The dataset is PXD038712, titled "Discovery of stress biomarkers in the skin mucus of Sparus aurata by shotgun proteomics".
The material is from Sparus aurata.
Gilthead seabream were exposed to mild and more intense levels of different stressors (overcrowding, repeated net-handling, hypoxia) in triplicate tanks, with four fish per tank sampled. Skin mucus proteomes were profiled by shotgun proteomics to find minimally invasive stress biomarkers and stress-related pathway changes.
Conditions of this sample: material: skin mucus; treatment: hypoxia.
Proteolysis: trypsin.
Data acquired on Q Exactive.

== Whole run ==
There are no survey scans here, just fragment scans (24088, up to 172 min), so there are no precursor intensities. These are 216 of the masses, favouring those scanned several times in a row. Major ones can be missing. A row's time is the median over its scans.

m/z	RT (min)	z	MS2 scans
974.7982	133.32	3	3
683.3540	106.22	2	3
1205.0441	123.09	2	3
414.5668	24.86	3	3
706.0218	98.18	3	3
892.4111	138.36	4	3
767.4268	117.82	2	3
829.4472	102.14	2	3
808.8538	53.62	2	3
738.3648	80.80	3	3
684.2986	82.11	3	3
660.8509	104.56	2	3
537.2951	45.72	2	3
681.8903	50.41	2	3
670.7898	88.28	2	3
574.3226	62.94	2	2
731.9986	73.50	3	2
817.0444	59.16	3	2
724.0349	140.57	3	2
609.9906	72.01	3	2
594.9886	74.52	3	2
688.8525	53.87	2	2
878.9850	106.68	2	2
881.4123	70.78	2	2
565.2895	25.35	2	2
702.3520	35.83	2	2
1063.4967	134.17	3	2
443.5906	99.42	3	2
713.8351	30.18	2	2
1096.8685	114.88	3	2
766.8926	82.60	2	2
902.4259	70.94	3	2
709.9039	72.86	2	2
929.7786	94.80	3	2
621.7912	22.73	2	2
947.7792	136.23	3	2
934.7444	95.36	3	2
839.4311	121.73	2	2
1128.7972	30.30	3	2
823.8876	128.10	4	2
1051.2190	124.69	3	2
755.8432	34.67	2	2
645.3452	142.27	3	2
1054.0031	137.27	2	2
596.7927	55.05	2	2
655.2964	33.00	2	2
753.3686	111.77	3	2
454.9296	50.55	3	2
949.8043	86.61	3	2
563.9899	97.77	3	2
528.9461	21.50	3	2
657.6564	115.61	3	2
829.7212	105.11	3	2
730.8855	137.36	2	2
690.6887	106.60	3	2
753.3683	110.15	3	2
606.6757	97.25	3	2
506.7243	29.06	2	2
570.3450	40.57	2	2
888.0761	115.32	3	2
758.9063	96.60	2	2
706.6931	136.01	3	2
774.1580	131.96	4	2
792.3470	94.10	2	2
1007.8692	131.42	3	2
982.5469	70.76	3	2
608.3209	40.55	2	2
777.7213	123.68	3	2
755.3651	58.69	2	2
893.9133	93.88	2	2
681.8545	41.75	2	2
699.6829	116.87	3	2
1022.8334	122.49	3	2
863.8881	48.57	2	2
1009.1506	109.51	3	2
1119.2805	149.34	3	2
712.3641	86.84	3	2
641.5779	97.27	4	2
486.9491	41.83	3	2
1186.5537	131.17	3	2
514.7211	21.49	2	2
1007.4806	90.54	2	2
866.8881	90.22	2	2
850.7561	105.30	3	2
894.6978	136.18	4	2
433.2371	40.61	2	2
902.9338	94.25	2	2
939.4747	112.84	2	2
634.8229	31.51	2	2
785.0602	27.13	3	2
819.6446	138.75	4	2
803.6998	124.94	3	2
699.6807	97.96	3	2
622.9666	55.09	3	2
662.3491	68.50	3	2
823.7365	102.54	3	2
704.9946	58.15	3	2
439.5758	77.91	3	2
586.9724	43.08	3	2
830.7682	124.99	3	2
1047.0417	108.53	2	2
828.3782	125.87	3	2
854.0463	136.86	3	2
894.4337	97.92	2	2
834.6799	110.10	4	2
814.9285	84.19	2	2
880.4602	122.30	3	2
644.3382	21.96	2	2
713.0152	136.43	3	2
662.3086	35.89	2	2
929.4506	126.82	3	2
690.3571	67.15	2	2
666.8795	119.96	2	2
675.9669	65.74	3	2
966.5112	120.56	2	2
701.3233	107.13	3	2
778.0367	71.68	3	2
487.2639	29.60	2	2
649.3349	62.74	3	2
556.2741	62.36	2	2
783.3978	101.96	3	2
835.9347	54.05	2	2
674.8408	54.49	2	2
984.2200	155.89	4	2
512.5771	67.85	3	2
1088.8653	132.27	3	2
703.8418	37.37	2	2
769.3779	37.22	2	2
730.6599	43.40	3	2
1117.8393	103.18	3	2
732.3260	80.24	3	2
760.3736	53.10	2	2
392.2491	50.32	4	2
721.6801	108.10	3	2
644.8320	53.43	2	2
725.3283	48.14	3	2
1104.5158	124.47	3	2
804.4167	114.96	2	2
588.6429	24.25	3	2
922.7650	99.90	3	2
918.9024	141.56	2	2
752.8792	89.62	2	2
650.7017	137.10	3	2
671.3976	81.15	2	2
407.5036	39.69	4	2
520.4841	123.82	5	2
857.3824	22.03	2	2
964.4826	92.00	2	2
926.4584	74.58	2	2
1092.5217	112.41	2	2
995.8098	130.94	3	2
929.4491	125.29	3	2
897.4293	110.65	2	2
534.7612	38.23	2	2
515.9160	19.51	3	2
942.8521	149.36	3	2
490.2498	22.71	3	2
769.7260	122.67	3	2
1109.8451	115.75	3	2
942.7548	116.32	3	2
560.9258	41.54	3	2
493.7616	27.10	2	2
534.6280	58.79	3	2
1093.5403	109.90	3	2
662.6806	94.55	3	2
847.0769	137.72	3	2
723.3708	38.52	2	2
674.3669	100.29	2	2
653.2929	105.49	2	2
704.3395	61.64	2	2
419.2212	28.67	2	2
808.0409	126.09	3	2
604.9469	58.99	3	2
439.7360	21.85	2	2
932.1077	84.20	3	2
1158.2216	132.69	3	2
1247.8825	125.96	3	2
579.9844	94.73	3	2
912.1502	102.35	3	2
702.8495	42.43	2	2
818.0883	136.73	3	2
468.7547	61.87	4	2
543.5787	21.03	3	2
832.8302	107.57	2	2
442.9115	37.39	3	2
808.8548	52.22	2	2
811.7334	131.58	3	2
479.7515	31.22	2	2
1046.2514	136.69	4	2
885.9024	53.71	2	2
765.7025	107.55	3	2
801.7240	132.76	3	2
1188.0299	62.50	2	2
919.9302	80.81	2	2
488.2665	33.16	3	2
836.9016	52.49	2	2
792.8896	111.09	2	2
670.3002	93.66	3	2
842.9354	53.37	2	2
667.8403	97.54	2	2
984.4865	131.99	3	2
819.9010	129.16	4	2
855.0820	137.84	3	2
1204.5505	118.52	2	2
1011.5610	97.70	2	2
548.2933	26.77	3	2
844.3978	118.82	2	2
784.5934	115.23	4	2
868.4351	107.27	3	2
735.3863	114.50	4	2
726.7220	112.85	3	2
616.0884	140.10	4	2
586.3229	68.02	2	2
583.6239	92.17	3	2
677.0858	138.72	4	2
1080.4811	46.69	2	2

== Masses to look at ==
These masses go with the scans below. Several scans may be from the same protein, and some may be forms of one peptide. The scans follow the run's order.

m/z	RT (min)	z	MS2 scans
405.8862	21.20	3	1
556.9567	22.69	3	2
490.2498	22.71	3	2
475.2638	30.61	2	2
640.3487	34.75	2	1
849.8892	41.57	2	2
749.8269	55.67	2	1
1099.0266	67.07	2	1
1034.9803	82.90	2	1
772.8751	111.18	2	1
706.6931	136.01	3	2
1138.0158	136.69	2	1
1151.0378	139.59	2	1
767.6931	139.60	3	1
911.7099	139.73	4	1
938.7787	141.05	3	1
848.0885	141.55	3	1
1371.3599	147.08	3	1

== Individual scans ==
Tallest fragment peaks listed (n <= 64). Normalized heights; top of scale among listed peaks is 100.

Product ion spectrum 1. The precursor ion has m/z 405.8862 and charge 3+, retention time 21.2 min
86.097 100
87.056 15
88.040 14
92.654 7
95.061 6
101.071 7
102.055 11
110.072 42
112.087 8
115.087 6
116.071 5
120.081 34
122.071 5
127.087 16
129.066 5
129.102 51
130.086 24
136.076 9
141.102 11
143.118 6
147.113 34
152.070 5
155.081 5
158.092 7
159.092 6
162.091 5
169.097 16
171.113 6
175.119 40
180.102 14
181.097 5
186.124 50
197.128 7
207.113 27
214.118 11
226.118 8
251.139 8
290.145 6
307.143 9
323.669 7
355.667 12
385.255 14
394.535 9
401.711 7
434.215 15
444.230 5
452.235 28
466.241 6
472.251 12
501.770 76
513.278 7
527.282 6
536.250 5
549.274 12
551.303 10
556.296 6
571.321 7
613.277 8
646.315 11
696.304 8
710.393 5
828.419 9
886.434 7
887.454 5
Assignments:
y1 175.119
y2 290.145
y5 646.315
y6++ 401.711
y7++ 452.235
y8++ 501.770
y9++ 551.303
b2 214.118
y1-NH3 158.092
y4-H2O 513.278
y7-NH3 886.434
a1 87.056
a2 186.124
int(VTRD) 472.251
imm(L/I) 86.097
imm(D) 88.040
imm(Q) 101.071
imm(R-NH3) 112.087
Matches:
#1 NVVTRDQLDR (near certain, 99%)

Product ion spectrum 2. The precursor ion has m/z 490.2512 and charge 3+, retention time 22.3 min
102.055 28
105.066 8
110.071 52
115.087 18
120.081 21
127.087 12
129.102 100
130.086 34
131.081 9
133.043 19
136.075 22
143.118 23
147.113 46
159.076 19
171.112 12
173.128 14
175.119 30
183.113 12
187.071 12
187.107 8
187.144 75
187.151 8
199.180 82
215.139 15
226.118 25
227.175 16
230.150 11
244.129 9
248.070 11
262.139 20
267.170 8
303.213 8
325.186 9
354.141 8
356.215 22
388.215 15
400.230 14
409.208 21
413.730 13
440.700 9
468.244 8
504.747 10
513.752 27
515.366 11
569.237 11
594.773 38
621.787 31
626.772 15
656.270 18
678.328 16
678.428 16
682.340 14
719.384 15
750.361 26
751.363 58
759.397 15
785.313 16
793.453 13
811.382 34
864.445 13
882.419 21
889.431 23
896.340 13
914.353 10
Assignments:
y1 147.113
y3++ 187.107
y8 889.431
y9++ 513.752
y11++ 621.787
y12++ 678.328
b2 227.175
y1-H2O 129.102
y1-NH3 130.086
y9-H2O++ 504.747
a2 199.180
int(SEH) 354.141
imm(E) 102.055
imm(H) 110.071
Matches:
#1 IISEHGTDRSPEK (near certain, 99%)

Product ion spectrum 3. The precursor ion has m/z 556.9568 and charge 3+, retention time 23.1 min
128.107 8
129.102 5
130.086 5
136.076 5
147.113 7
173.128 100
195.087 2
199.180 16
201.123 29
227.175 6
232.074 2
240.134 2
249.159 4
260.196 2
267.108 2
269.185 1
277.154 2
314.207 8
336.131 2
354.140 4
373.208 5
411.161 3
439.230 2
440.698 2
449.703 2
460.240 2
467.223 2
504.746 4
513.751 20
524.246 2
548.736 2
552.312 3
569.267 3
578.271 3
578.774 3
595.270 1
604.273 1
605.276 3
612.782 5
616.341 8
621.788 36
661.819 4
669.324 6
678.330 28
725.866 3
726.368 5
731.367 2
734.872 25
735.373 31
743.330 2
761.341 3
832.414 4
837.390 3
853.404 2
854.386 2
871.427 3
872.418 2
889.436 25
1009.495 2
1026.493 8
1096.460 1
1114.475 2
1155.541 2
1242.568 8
Relative to scan 2, the neutral mass is about 200.12 Da heavier. Shared peaks include scan 2's y1, y8, y9++, y11++ and y12++.
Assignments:
y1 147.113
y3 373.208
y4 460.240
y5 616.341
y6 731.367
y7 832.414
y8 889.436
y9 1026.493
y9++ 513.751
y10 1155.541
y10++ 578.271
y11 1242.568
y11++ 621.788
y12++ 678.330
y13++ 734.872
b2 201.123
b3 314.207
y1-H2O 129.102
y1-NH3 130.086
y8-H2O 871.427
y9-H2O++ 504.746
y10-H2O++ 569.267
y11-H2O++ 612.782
y12-H2O++ 669.324
y13-H2O++ 725.866
a2 173.128
int(HG) 195.087
int(II-CO) 199.180
int(II) 227.175
int(EH) 267.108
int(SEH-H2O) 336.131
int(SEH) 354.140
int(SEHG) 411.161
int(ISEH) 467.223
y10++ isotope 578.774
y13++ isotope 735.373
Matches:
#1 SIIISEHGTDRSPEK (near certain, 99%)

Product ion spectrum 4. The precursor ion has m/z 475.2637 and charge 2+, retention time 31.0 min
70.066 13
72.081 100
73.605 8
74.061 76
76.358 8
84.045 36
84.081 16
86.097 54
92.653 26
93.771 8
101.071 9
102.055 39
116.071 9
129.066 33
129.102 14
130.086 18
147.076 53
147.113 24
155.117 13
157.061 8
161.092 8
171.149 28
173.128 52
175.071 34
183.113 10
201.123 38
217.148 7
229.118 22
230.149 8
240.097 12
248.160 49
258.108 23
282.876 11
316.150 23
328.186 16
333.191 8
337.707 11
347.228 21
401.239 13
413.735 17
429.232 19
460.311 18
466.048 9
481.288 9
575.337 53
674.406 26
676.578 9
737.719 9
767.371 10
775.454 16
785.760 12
Assignments:
y1 147.113
y2 248.160
y3 347.228
y4 460.311
y5 575.337
y6 674.406
y6++ 337.707
y7 775.454
b2 175.071
y1-H2O 129.102
y1-NH3 130.086
y2-H2O 230.149
b2-H2O 157.061
b3-H2O 258.108
a2 147.076
int(TV-CO) 173.128
int(TV-H2O) 183.113
int(TV) 201.123
int(DL) 229.118
int(TVD) 316.150
int(VDL) 328.186
int(TVDL) 429.232
imm(V) 72.081
imm(T) 74.061
imm(K-NH3) 84.081
imm(L/I) 86.097
Matches:
#1 SSTVDLVTK (near certain, 99%)

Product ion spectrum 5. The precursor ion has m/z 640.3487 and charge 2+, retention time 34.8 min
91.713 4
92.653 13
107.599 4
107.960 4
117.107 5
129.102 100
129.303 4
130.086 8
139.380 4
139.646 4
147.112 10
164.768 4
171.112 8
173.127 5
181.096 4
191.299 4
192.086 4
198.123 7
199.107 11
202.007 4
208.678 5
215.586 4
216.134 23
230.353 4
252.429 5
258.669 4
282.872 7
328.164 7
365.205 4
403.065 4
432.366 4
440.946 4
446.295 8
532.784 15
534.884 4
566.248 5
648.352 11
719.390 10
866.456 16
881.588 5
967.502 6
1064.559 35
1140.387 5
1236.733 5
Assignments:
y1 147.112
y4 446.295
y6 648.352
y7 719.390
y8 866.456
y9 967.502
y10 1064.559
y10++ 532.784
b2 216.134
y1-H2O 129.102
y1-NH3 130.086
b2-H2O 198.123
b2-NH3 199.107
Matches:
#1 SKPTFASDSVLK (near certain, 99%)

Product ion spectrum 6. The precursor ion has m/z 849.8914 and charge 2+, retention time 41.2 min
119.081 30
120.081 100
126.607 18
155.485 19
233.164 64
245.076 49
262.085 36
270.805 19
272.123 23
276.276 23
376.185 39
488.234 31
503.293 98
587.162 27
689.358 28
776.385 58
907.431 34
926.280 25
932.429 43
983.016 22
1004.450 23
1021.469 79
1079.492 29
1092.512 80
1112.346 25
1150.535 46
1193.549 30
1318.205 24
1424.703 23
Assignments:
y4 503.293
y6 689.358
y7 776.385
y8 907.431
y9 1021.469
y10 1092.512
y11 1193.549
b3 376.185
y9-NH3 1004.450
a2 233.164
int(DE) 245.076
imm(F) 120.081
Matches:
#1 FLDETANMSADERAK at M+1 (near certain, 99%)

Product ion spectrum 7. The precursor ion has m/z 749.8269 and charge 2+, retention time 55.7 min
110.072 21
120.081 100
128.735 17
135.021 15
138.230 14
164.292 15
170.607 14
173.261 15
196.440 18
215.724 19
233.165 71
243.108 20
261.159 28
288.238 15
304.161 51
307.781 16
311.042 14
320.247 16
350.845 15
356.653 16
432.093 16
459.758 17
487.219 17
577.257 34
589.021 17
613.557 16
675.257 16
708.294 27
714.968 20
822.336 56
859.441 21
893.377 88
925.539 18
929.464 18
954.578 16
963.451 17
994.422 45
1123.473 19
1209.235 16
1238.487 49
Assignments:
y2 304.161
y5 577.257
y6 708.294
y7 822.336
y8 893.377
y9 994.422
y10 1123.473
y11 1238.487
b2 261.159
b4-H2O 487.219
a2 233.165
imm(F) 120.081
Matches:
#1 FLDETANMSADER (near certain, 99%)

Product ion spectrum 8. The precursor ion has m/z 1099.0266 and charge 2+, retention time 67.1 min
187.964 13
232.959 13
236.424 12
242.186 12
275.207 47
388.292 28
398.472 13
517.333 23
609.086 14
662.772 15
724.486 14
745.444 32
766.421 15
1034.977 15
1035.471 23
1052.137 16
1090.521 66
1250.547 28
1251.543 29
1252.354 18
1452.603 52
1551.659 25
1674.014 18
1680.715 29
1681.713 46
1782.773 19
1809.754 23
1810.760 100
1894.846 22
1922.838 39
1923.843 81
Assignments:
y2 275.207
y3 388.292
y4 517.333
y6 745.444
y13++ 766.421
b11 1250.547
b13 1452.603
b14 1551.659
b15 1680.715
b16 1809.754
b17 1922.838
a17 1894.846
int(IK) 242.186
b11 isotope 1251.543
b15 isotope 1681.713
b17 isotope 1923.843
Matches:
#1 GAFC[Carbamidomethyl]DDDRITVSDVEEIKK (very likely, 90%)

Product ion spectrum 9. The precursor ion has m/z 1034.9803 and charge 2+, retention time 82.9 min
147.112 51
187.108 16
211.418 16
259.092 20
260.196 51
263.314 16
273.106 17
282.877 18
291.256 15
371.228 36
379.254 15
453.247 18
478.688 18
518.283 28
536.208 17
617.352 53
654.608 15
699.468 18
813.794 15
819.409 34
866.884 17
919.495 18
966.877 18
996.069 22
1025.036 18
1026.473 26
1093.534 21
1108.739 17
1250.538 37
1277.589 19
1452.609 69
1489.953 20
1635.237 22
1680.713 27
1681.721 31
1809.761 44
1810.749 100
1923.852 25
Relative to scan 8, the neutral mass is about 128.09 Da lighter. The peaks in common include scan 8's b11, b13, b15 and b16. Moved by the same mass: that scan's y2 to 147.112 (y1 here), y3 to 260.196 (y2 here), y6 to 617.352 (y5 here).
Assignments:
y1 147.112
y2 260.196
y4 518.283
y5 617.352
y7 819.409
b11 1250.538
b13 1452.609
b15 1680.713
b16 1809.761
y3-H2O 371.228
y16-NH3 1923.852
parent-NH3++ 1026.473
int(VS) 187.108
int(EE) 259.092
b15 isotope 1681.721
Matches:
#1 GAFC[Carbamidomethyl]DDDRITVSDVEEIK (very likely, 90%)

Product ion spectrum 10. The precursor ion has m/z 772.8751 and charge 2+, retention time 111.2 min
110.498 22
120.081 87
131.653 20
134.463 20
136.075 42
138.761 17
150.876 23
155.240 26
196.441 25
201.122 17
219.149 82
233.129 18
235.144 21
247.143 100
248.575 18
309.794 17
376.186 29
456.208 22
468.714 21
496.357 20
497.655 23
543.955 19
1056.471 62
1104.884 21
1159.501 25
Assignments:
y8 1056.471
b2 247.143
b3 376.186
a2 219.149
imm(F) 120.081
imm(Y) 136.075
Matches:
#1 FVELPYQYGWDK (very likely, 90%)

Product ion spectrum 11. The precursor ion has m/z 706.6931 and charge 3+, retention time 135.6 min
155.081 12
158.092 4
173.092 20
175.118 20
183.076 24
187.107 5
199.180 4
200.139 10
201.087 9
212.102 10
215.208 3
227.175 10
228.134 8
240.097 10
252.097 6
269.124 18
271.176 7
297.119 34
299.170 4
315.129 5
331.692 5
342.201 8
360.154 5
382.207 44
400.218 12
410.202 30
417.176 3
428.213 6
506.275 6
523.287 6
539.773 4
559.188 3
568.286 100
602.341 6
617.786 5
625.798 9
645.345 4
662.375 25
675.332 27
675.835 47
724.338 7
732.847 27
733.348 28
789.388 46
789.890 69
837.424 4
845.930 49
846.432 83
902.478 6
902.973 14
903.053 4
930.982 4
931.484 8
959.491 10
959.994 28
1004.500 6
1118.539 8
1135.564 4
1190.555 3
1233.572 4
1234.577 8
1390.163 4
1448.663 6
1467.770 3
Assignments:
y1 175.118
y5 662.375
y5++ 331.692
y9++ 539.773
y10 1135.564
y10++ 568.286
y11++ 625.798
y12++ 675.332
y13++ 732.847
y14++ 789.388
y15++ 845.930
y16++ 902.478
y17++ 930.982
y18++ 959.491
b2 201.087
b4 315.129
b5 428.213
y1-NH3 158.092
y5-NH3 645.345
y8-NH3 1004.500
y10-NH3 1118.539
y11-NH3 1233.572
y13-NH3++ 724.338
y15-NH3++ 837.424
b2-H2O 183.076
b3-H2O 240.097
b4-H2O 297.119
b5-H2O 410.202
b6-H2O 523.287
a2 173.092
a5 400.218
int(GP) 155.081
int(IL-CO) 199.180
int(GGP) 212.102
int(IL) 227.175
int(GGI) 228.134
int(AGGI) 299.170
int(LLD) 342.201
int(PFD) 360.154
int(GPFD) 417.176
y13++ isotope 733.348
y14++ isotope 789.890
y15++ isotope 846.432
y17++ isotope 931.484
Matches:
#1 EAGGILLDVDGGPFDLMSRR (near certain, 99%)

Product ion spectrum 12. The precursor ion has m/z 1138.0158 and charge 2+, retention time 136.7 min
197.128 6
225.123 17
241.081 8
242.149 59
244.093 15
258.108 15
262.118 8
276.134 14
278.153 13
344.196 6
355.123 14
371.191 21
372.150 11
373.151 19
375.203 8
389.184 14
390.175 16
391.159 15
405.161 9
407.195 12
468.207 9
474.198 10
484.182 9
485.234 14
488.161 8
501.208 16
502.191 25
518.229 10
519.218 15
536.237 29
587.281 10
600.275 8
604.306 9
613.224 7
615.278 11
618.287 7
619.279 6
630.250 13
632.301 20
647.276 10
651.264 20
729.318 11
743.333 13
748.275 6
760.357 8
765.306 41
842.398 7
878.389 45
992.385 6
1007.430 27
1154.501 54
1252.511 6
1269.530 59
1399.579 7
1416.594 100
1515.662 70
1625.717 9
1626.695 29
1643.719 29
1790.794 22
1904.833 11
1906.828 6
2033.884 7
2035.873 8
Assignments:
y2 278.153
y3 407.195
y4 536.237
y5 651.264
y6 765.306
y7 878.389
y8 1007.430
y9 1154.501
y10 1269.530
y11 1416.594
y12 1515.662
y13 1643.719
y14 1790.794
y15 1904.833
y16 2033.884
b2 242.149
b3 371.191
b4 485.234
b5 632.301
b6 760.357
y3-H2O 389.184
y4-H2O 518.229
y6-NH3 748.275
y10-NH3 1252.511
y11-NH3 1399.579
y13-H2O 1625.717
y13-NH3 1626.695
b2-NH3 225.123
b4-NH3 468.207
b5-NH3 615.278
b6-NH3 743.333
b7-NH3 842.398
a5 604.306
int(EN) 244.093
int(QE) 258.108
int(NF) 262.118
int(FQ) 276.134
int(QEN) 372.150
int(ENF-H2O) 373.151
int(FQV) 375.203
int(NFQ) 390.175
int(ENF) 391.159
int(NDEE) 488.161
int(QENF) 519.218
Matches:
#1 IQENFQVFDFELNDEEMK (near certain, 99%)

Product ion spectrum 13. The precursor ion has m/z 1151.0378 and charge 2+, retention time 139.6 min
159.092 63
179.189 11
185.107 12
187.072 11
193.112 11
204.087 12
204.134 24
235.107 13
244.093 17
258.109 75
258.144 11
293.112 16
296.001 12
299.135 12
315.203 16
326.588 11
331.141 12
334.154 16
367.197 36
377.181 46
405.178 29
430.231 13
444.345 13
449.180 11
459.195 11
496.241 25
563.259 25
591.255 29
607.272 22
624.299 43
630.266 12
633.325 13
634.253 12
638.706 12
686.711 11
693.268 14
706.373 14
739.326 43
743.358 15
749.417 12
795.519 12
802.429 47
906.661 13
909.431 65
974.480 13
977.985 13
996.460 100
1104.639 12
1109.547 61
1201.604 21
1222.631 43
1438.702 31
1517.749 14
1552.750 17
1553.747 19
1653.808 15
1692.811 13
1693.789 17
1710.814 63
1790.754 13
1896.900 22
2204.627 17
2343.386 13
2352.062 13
Assignments:
y2 204.134
y3 367.197
y4 496.241
y5 624.299
y6 739.326
y8 909.431
y9 996.460
y10 1109.547
y11 1222.631
y13 1438.702
y14 1552.750
y15 1653.808
y16 1710.814
y17 1896.900
b3 258.109
b4 405.178
b5 591.255
y5-NH3 607.272
y16-H2O 1692.811
y16-NH3 1693.789
b6-H2O 630.266
a4 377.181
a5 563.259
int(AD) 187.072
int(DQ) 244.093
int(LSG) 258.144
int(EY) 293.112
int(FW) 334.154
int(DFW) 449.180
int(WGTN) 459.195
imm(W) 159.092
y14 isotope 1553.747
Matches:
#1 AADFWGTNSEILSGLDQEYGK (near certain, 99%)

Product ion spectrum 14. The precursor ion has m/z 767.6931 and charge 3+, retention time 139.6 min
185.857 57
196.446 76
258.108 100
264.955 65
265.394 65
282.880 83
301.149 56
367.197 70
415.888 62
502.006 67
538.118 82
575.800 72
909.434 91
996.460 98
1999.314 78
The same neutral mass as scan 13, at another charge and at about the same time. Recurring here: that scan's b3, y3, y8 and y9.
Assignments:
y3 367.197
y8 909.434
y9 996.460
b3 258.108
Matches:
#1 AADFWGTNSEILSGLDQEYGK (toss-up, 60%)

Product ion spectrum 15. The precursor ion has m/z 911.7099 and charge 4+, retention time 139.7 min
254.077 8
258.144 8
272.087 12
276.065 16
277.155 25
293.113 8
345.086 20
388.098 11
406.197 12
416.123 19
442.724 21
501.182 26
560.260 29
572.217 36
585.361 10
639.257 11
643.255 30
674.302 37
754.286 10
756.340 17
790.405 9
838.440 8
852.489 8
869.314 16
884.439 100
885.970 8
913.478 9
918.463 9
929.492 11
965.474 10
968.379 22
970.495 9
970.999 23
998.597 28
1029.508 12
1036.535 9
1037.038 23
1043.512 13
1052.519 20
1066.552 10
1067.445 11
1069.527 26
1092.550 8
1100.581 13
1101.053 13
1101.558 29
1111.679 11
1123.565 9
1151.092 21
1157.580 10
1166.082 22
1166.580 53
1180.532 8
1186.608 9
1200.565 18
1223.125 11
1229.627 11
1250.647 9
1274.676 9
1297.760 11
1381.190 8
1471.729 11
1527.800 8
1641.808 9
Assignments:
y4 560.260
y5 674.302
y7 884.439
y7++ 442.724
y9 1069.527
y10 1200.565
b19++ 970.495
b22++ 1166.082
b20-NH3++ 1043.512
b22++ isotope 1166.580
Matches:
#1 VFNGSGKPIDRGPSVLAEDYLDIMGQPINPQC[Carbamidomethyl]R (toss-up, 60%)

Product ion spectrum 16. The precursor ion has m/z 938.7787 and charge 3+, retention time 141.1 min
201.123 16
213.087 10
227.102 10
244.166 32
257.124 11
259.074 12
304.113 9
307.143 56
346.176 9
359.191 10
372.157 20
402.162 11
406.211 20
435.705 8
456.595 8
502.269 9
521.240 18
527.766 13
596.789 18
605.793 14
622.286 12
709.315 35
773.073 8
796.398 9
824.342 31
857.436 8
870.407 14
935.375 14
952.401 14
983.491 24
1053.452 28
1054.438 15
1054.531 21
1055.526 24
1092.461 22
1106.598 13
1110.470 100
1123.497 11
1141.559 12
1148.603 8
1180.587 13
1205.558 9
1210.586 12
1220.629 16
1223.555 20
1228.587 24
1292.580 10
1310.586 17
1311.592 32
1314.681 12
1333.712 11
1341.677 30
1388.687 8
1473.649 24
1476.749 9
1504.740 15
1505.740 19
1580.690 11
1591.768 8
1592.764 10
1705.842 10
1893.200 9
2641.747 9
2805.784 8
Assignments:
y2 307.143
y3 406.211
y4 521.240
y5 622.286
y6 709.315
y7 824.342
y8 952.401
y9 1053.452
y10 1110.470
y11 1223.555
y12 1310.586
y13 1473.649
b3 257.124
b8 870.407
b8++ 435.705
b9 983.491
b10 1054.531
b10++ 527.766
b11 1141.559
b12 1228.587
b13 1341.677
b14 1504.740
b15 1591.768
b15++ 796.398
y8-NH3 935.375
y10-H2O 1092.461
y11-H2O 1205.558
y12-H2O 1292.580
b12-H2O 1210.586
b12-H2O++ 605.793
a14 1476.749
int(SL) 201.123
int(DST) 304.113
int(IASS) 359.191
int(GTQD) 402.162
b10 isotope 1055.526
b14 isotope 1505.740
b15 isotope 1592.764
Matches:
#1 NAADDINRIASSLYSLGTQDSTDVC[Carbamidomethyl]K (near certain, 99%)

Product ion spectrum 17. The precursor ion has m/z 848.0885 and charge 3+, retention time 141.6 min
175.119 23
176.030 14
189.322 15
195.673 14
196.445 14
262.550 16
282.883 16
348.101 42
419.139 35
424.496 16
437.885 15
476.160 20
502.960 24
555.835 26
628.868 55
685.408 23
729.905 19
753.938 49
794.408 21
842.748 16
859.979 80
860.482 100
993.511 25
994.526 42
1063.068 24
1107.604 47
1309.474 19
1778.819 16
Assignments:
y1 175.119
y11++ 628.868
y12++ 685.408
y13++ 753.938
y15++ 859.979
b3 348.101
b4 419.139
b5 476.160
y15++ isotope 860.482
Matches:
#1 C[Pyro-carbamidomethyl]GFAGSNFPDHIFPAMVGRPIIR (toss-up, 40%)

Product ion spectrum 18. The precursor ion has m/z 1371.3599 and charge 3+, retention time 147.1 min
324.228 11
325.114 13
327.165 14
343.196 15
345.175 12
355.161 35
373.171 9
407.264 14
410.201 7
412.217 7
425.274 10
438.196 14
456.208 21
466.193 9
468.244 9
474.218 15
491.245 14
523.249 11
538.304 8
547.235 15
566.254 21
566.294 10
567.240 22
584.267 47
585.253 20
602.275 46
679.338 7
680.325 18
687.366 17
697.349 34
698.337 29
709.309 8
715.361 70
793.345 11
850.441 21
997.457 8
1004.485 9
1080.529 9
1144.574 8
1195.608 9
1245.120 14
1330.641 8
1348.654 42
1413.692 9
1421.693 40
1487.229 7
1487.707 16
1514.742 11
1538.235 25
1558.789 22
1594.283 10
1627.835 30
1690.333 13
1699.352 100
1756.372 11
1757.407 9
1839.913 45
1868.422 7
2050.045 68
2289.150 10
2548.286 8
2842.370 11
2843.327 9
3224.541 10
Assignments:
y4 566.294
y7 850.441
y9 1080.529
y12 1413.692
y13 1514.742
y14 1627.835
y16 1839.913
y18 2050.045
y20++ 1144.574
y25 2842.370
y25++ 1421.693
y26++ 1487.229
y28++ 1594.283
y30++ 1699.352
b4 373.171
b5 474.218
b6 602.275
b7 715.361
y30-H2O++ 1690.333
b4-H2O 355.161
b5-H2O 456.208
b6-H2O 584.267
b6-NH3 585.253
b7-H2O 697.349
b7-NH3 698.337
b29-NH3++ 1558.789
a4 345.175
a7 687.366
int(IPI) 324.228
int(ITQ) 343.196
int(PILT) 425.274
int(VYID) 491.245
Matches:
#1 N[Deamidated]GSITQIPILTMPNDDITHPIPDLTGYITEGQVYIDR (very likely, 90%)

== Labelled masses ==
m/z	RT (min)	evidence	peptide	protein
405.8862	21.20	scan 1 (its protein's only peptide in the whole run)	NVVTRDQLDR	AHCYL1 (rests on one peptide)
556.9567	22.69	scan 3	SIIISEHGTDRSPEK	Inositol-1-monophosphatase (A0A671WGG2)
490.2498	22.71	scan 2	IISEHGTDRSPEK	Inositol-1-monophosphatase (A0A671WGG2)
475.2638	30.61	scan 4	SSTVDLVTK	Inositol-1-monophosphatase (A0A671WGG2)
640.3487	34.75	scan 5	SKPTFASDSVLK	UCHL1
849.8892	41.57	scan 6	FLDETANMSADERAK at M+1	UCHL1
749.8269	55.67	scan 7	FLDETANMSADER	UCHL1
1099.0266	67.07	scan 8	GAFC[Carbamidomethyl]DDDRITVSDVEEIKK	Inositol-1-monophosphatase (A0A671WGG2)
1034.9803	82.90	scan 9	GAFC[Carbamidomethyl]DDDRITVSDVEEIK	Inositol-1-monophosphatase (A0A671WGG2)
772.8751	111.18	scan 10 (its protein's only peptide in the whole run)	FVELPYQYGWDK	RENBP (rests on one peptide)
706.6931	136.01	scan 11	EAGGILLDVDGGPFDLMSRR	Inositol-1-monophosphatase (A0A671WGG2)
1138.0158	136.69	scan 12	IQENFQVFDFELNDEEMK	AKR1B1
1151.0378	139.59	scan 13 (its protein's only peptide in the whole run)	AADFWGTNSEILSGLDQEYGK	TANGO2 (rests on one peptide)
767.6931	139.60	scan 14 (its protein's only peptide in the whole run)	AADFWGTNSEILSGLDQEYGK (uncertain)	TANGO2, if the peptide is right (rests on one peptide)
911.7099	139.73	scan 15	VFNGSGKPIDRGPSVLAEDYLDIMGQPINPQC[Carbamidomethyl]R (uncertain)	atp6v1ba, if the peptide is right
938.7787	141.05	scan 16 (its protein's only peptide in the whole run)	NAADDINRIASSLYSLGTQDSTDVC[Carbamidomethyl]K	SNX6 (rests on one peptide)
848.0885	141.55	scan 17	C[Pyro-carbamidomethyl]GFAGSNFPDHIFPAMVGRPIIR (only a guess)	Zgc:101810 (A0A671VKG1), if the peptide is right
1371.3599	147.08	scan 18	N[Deamidated]GSITQIPILTMPNDDITHPIPDLTGYITEGQVYIDR	atp6v1ba

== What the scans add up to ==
- Scans 2, 3, 4, 8, 9 and 11: 6 peptides of Inositol-1-monophosphatase (LOC115570187, A0A671WGG2). These scans cover residues 38-46, 141-174 and 233-252 of its 284 residues.
- Scans 5, 6 and 7: 3 peptides of Ubiquitin carboxyl-terminal hydrolase (UCHL1, A0A671YXK2). These scans cover residues 101-112 and 114-128 of its 220 residues.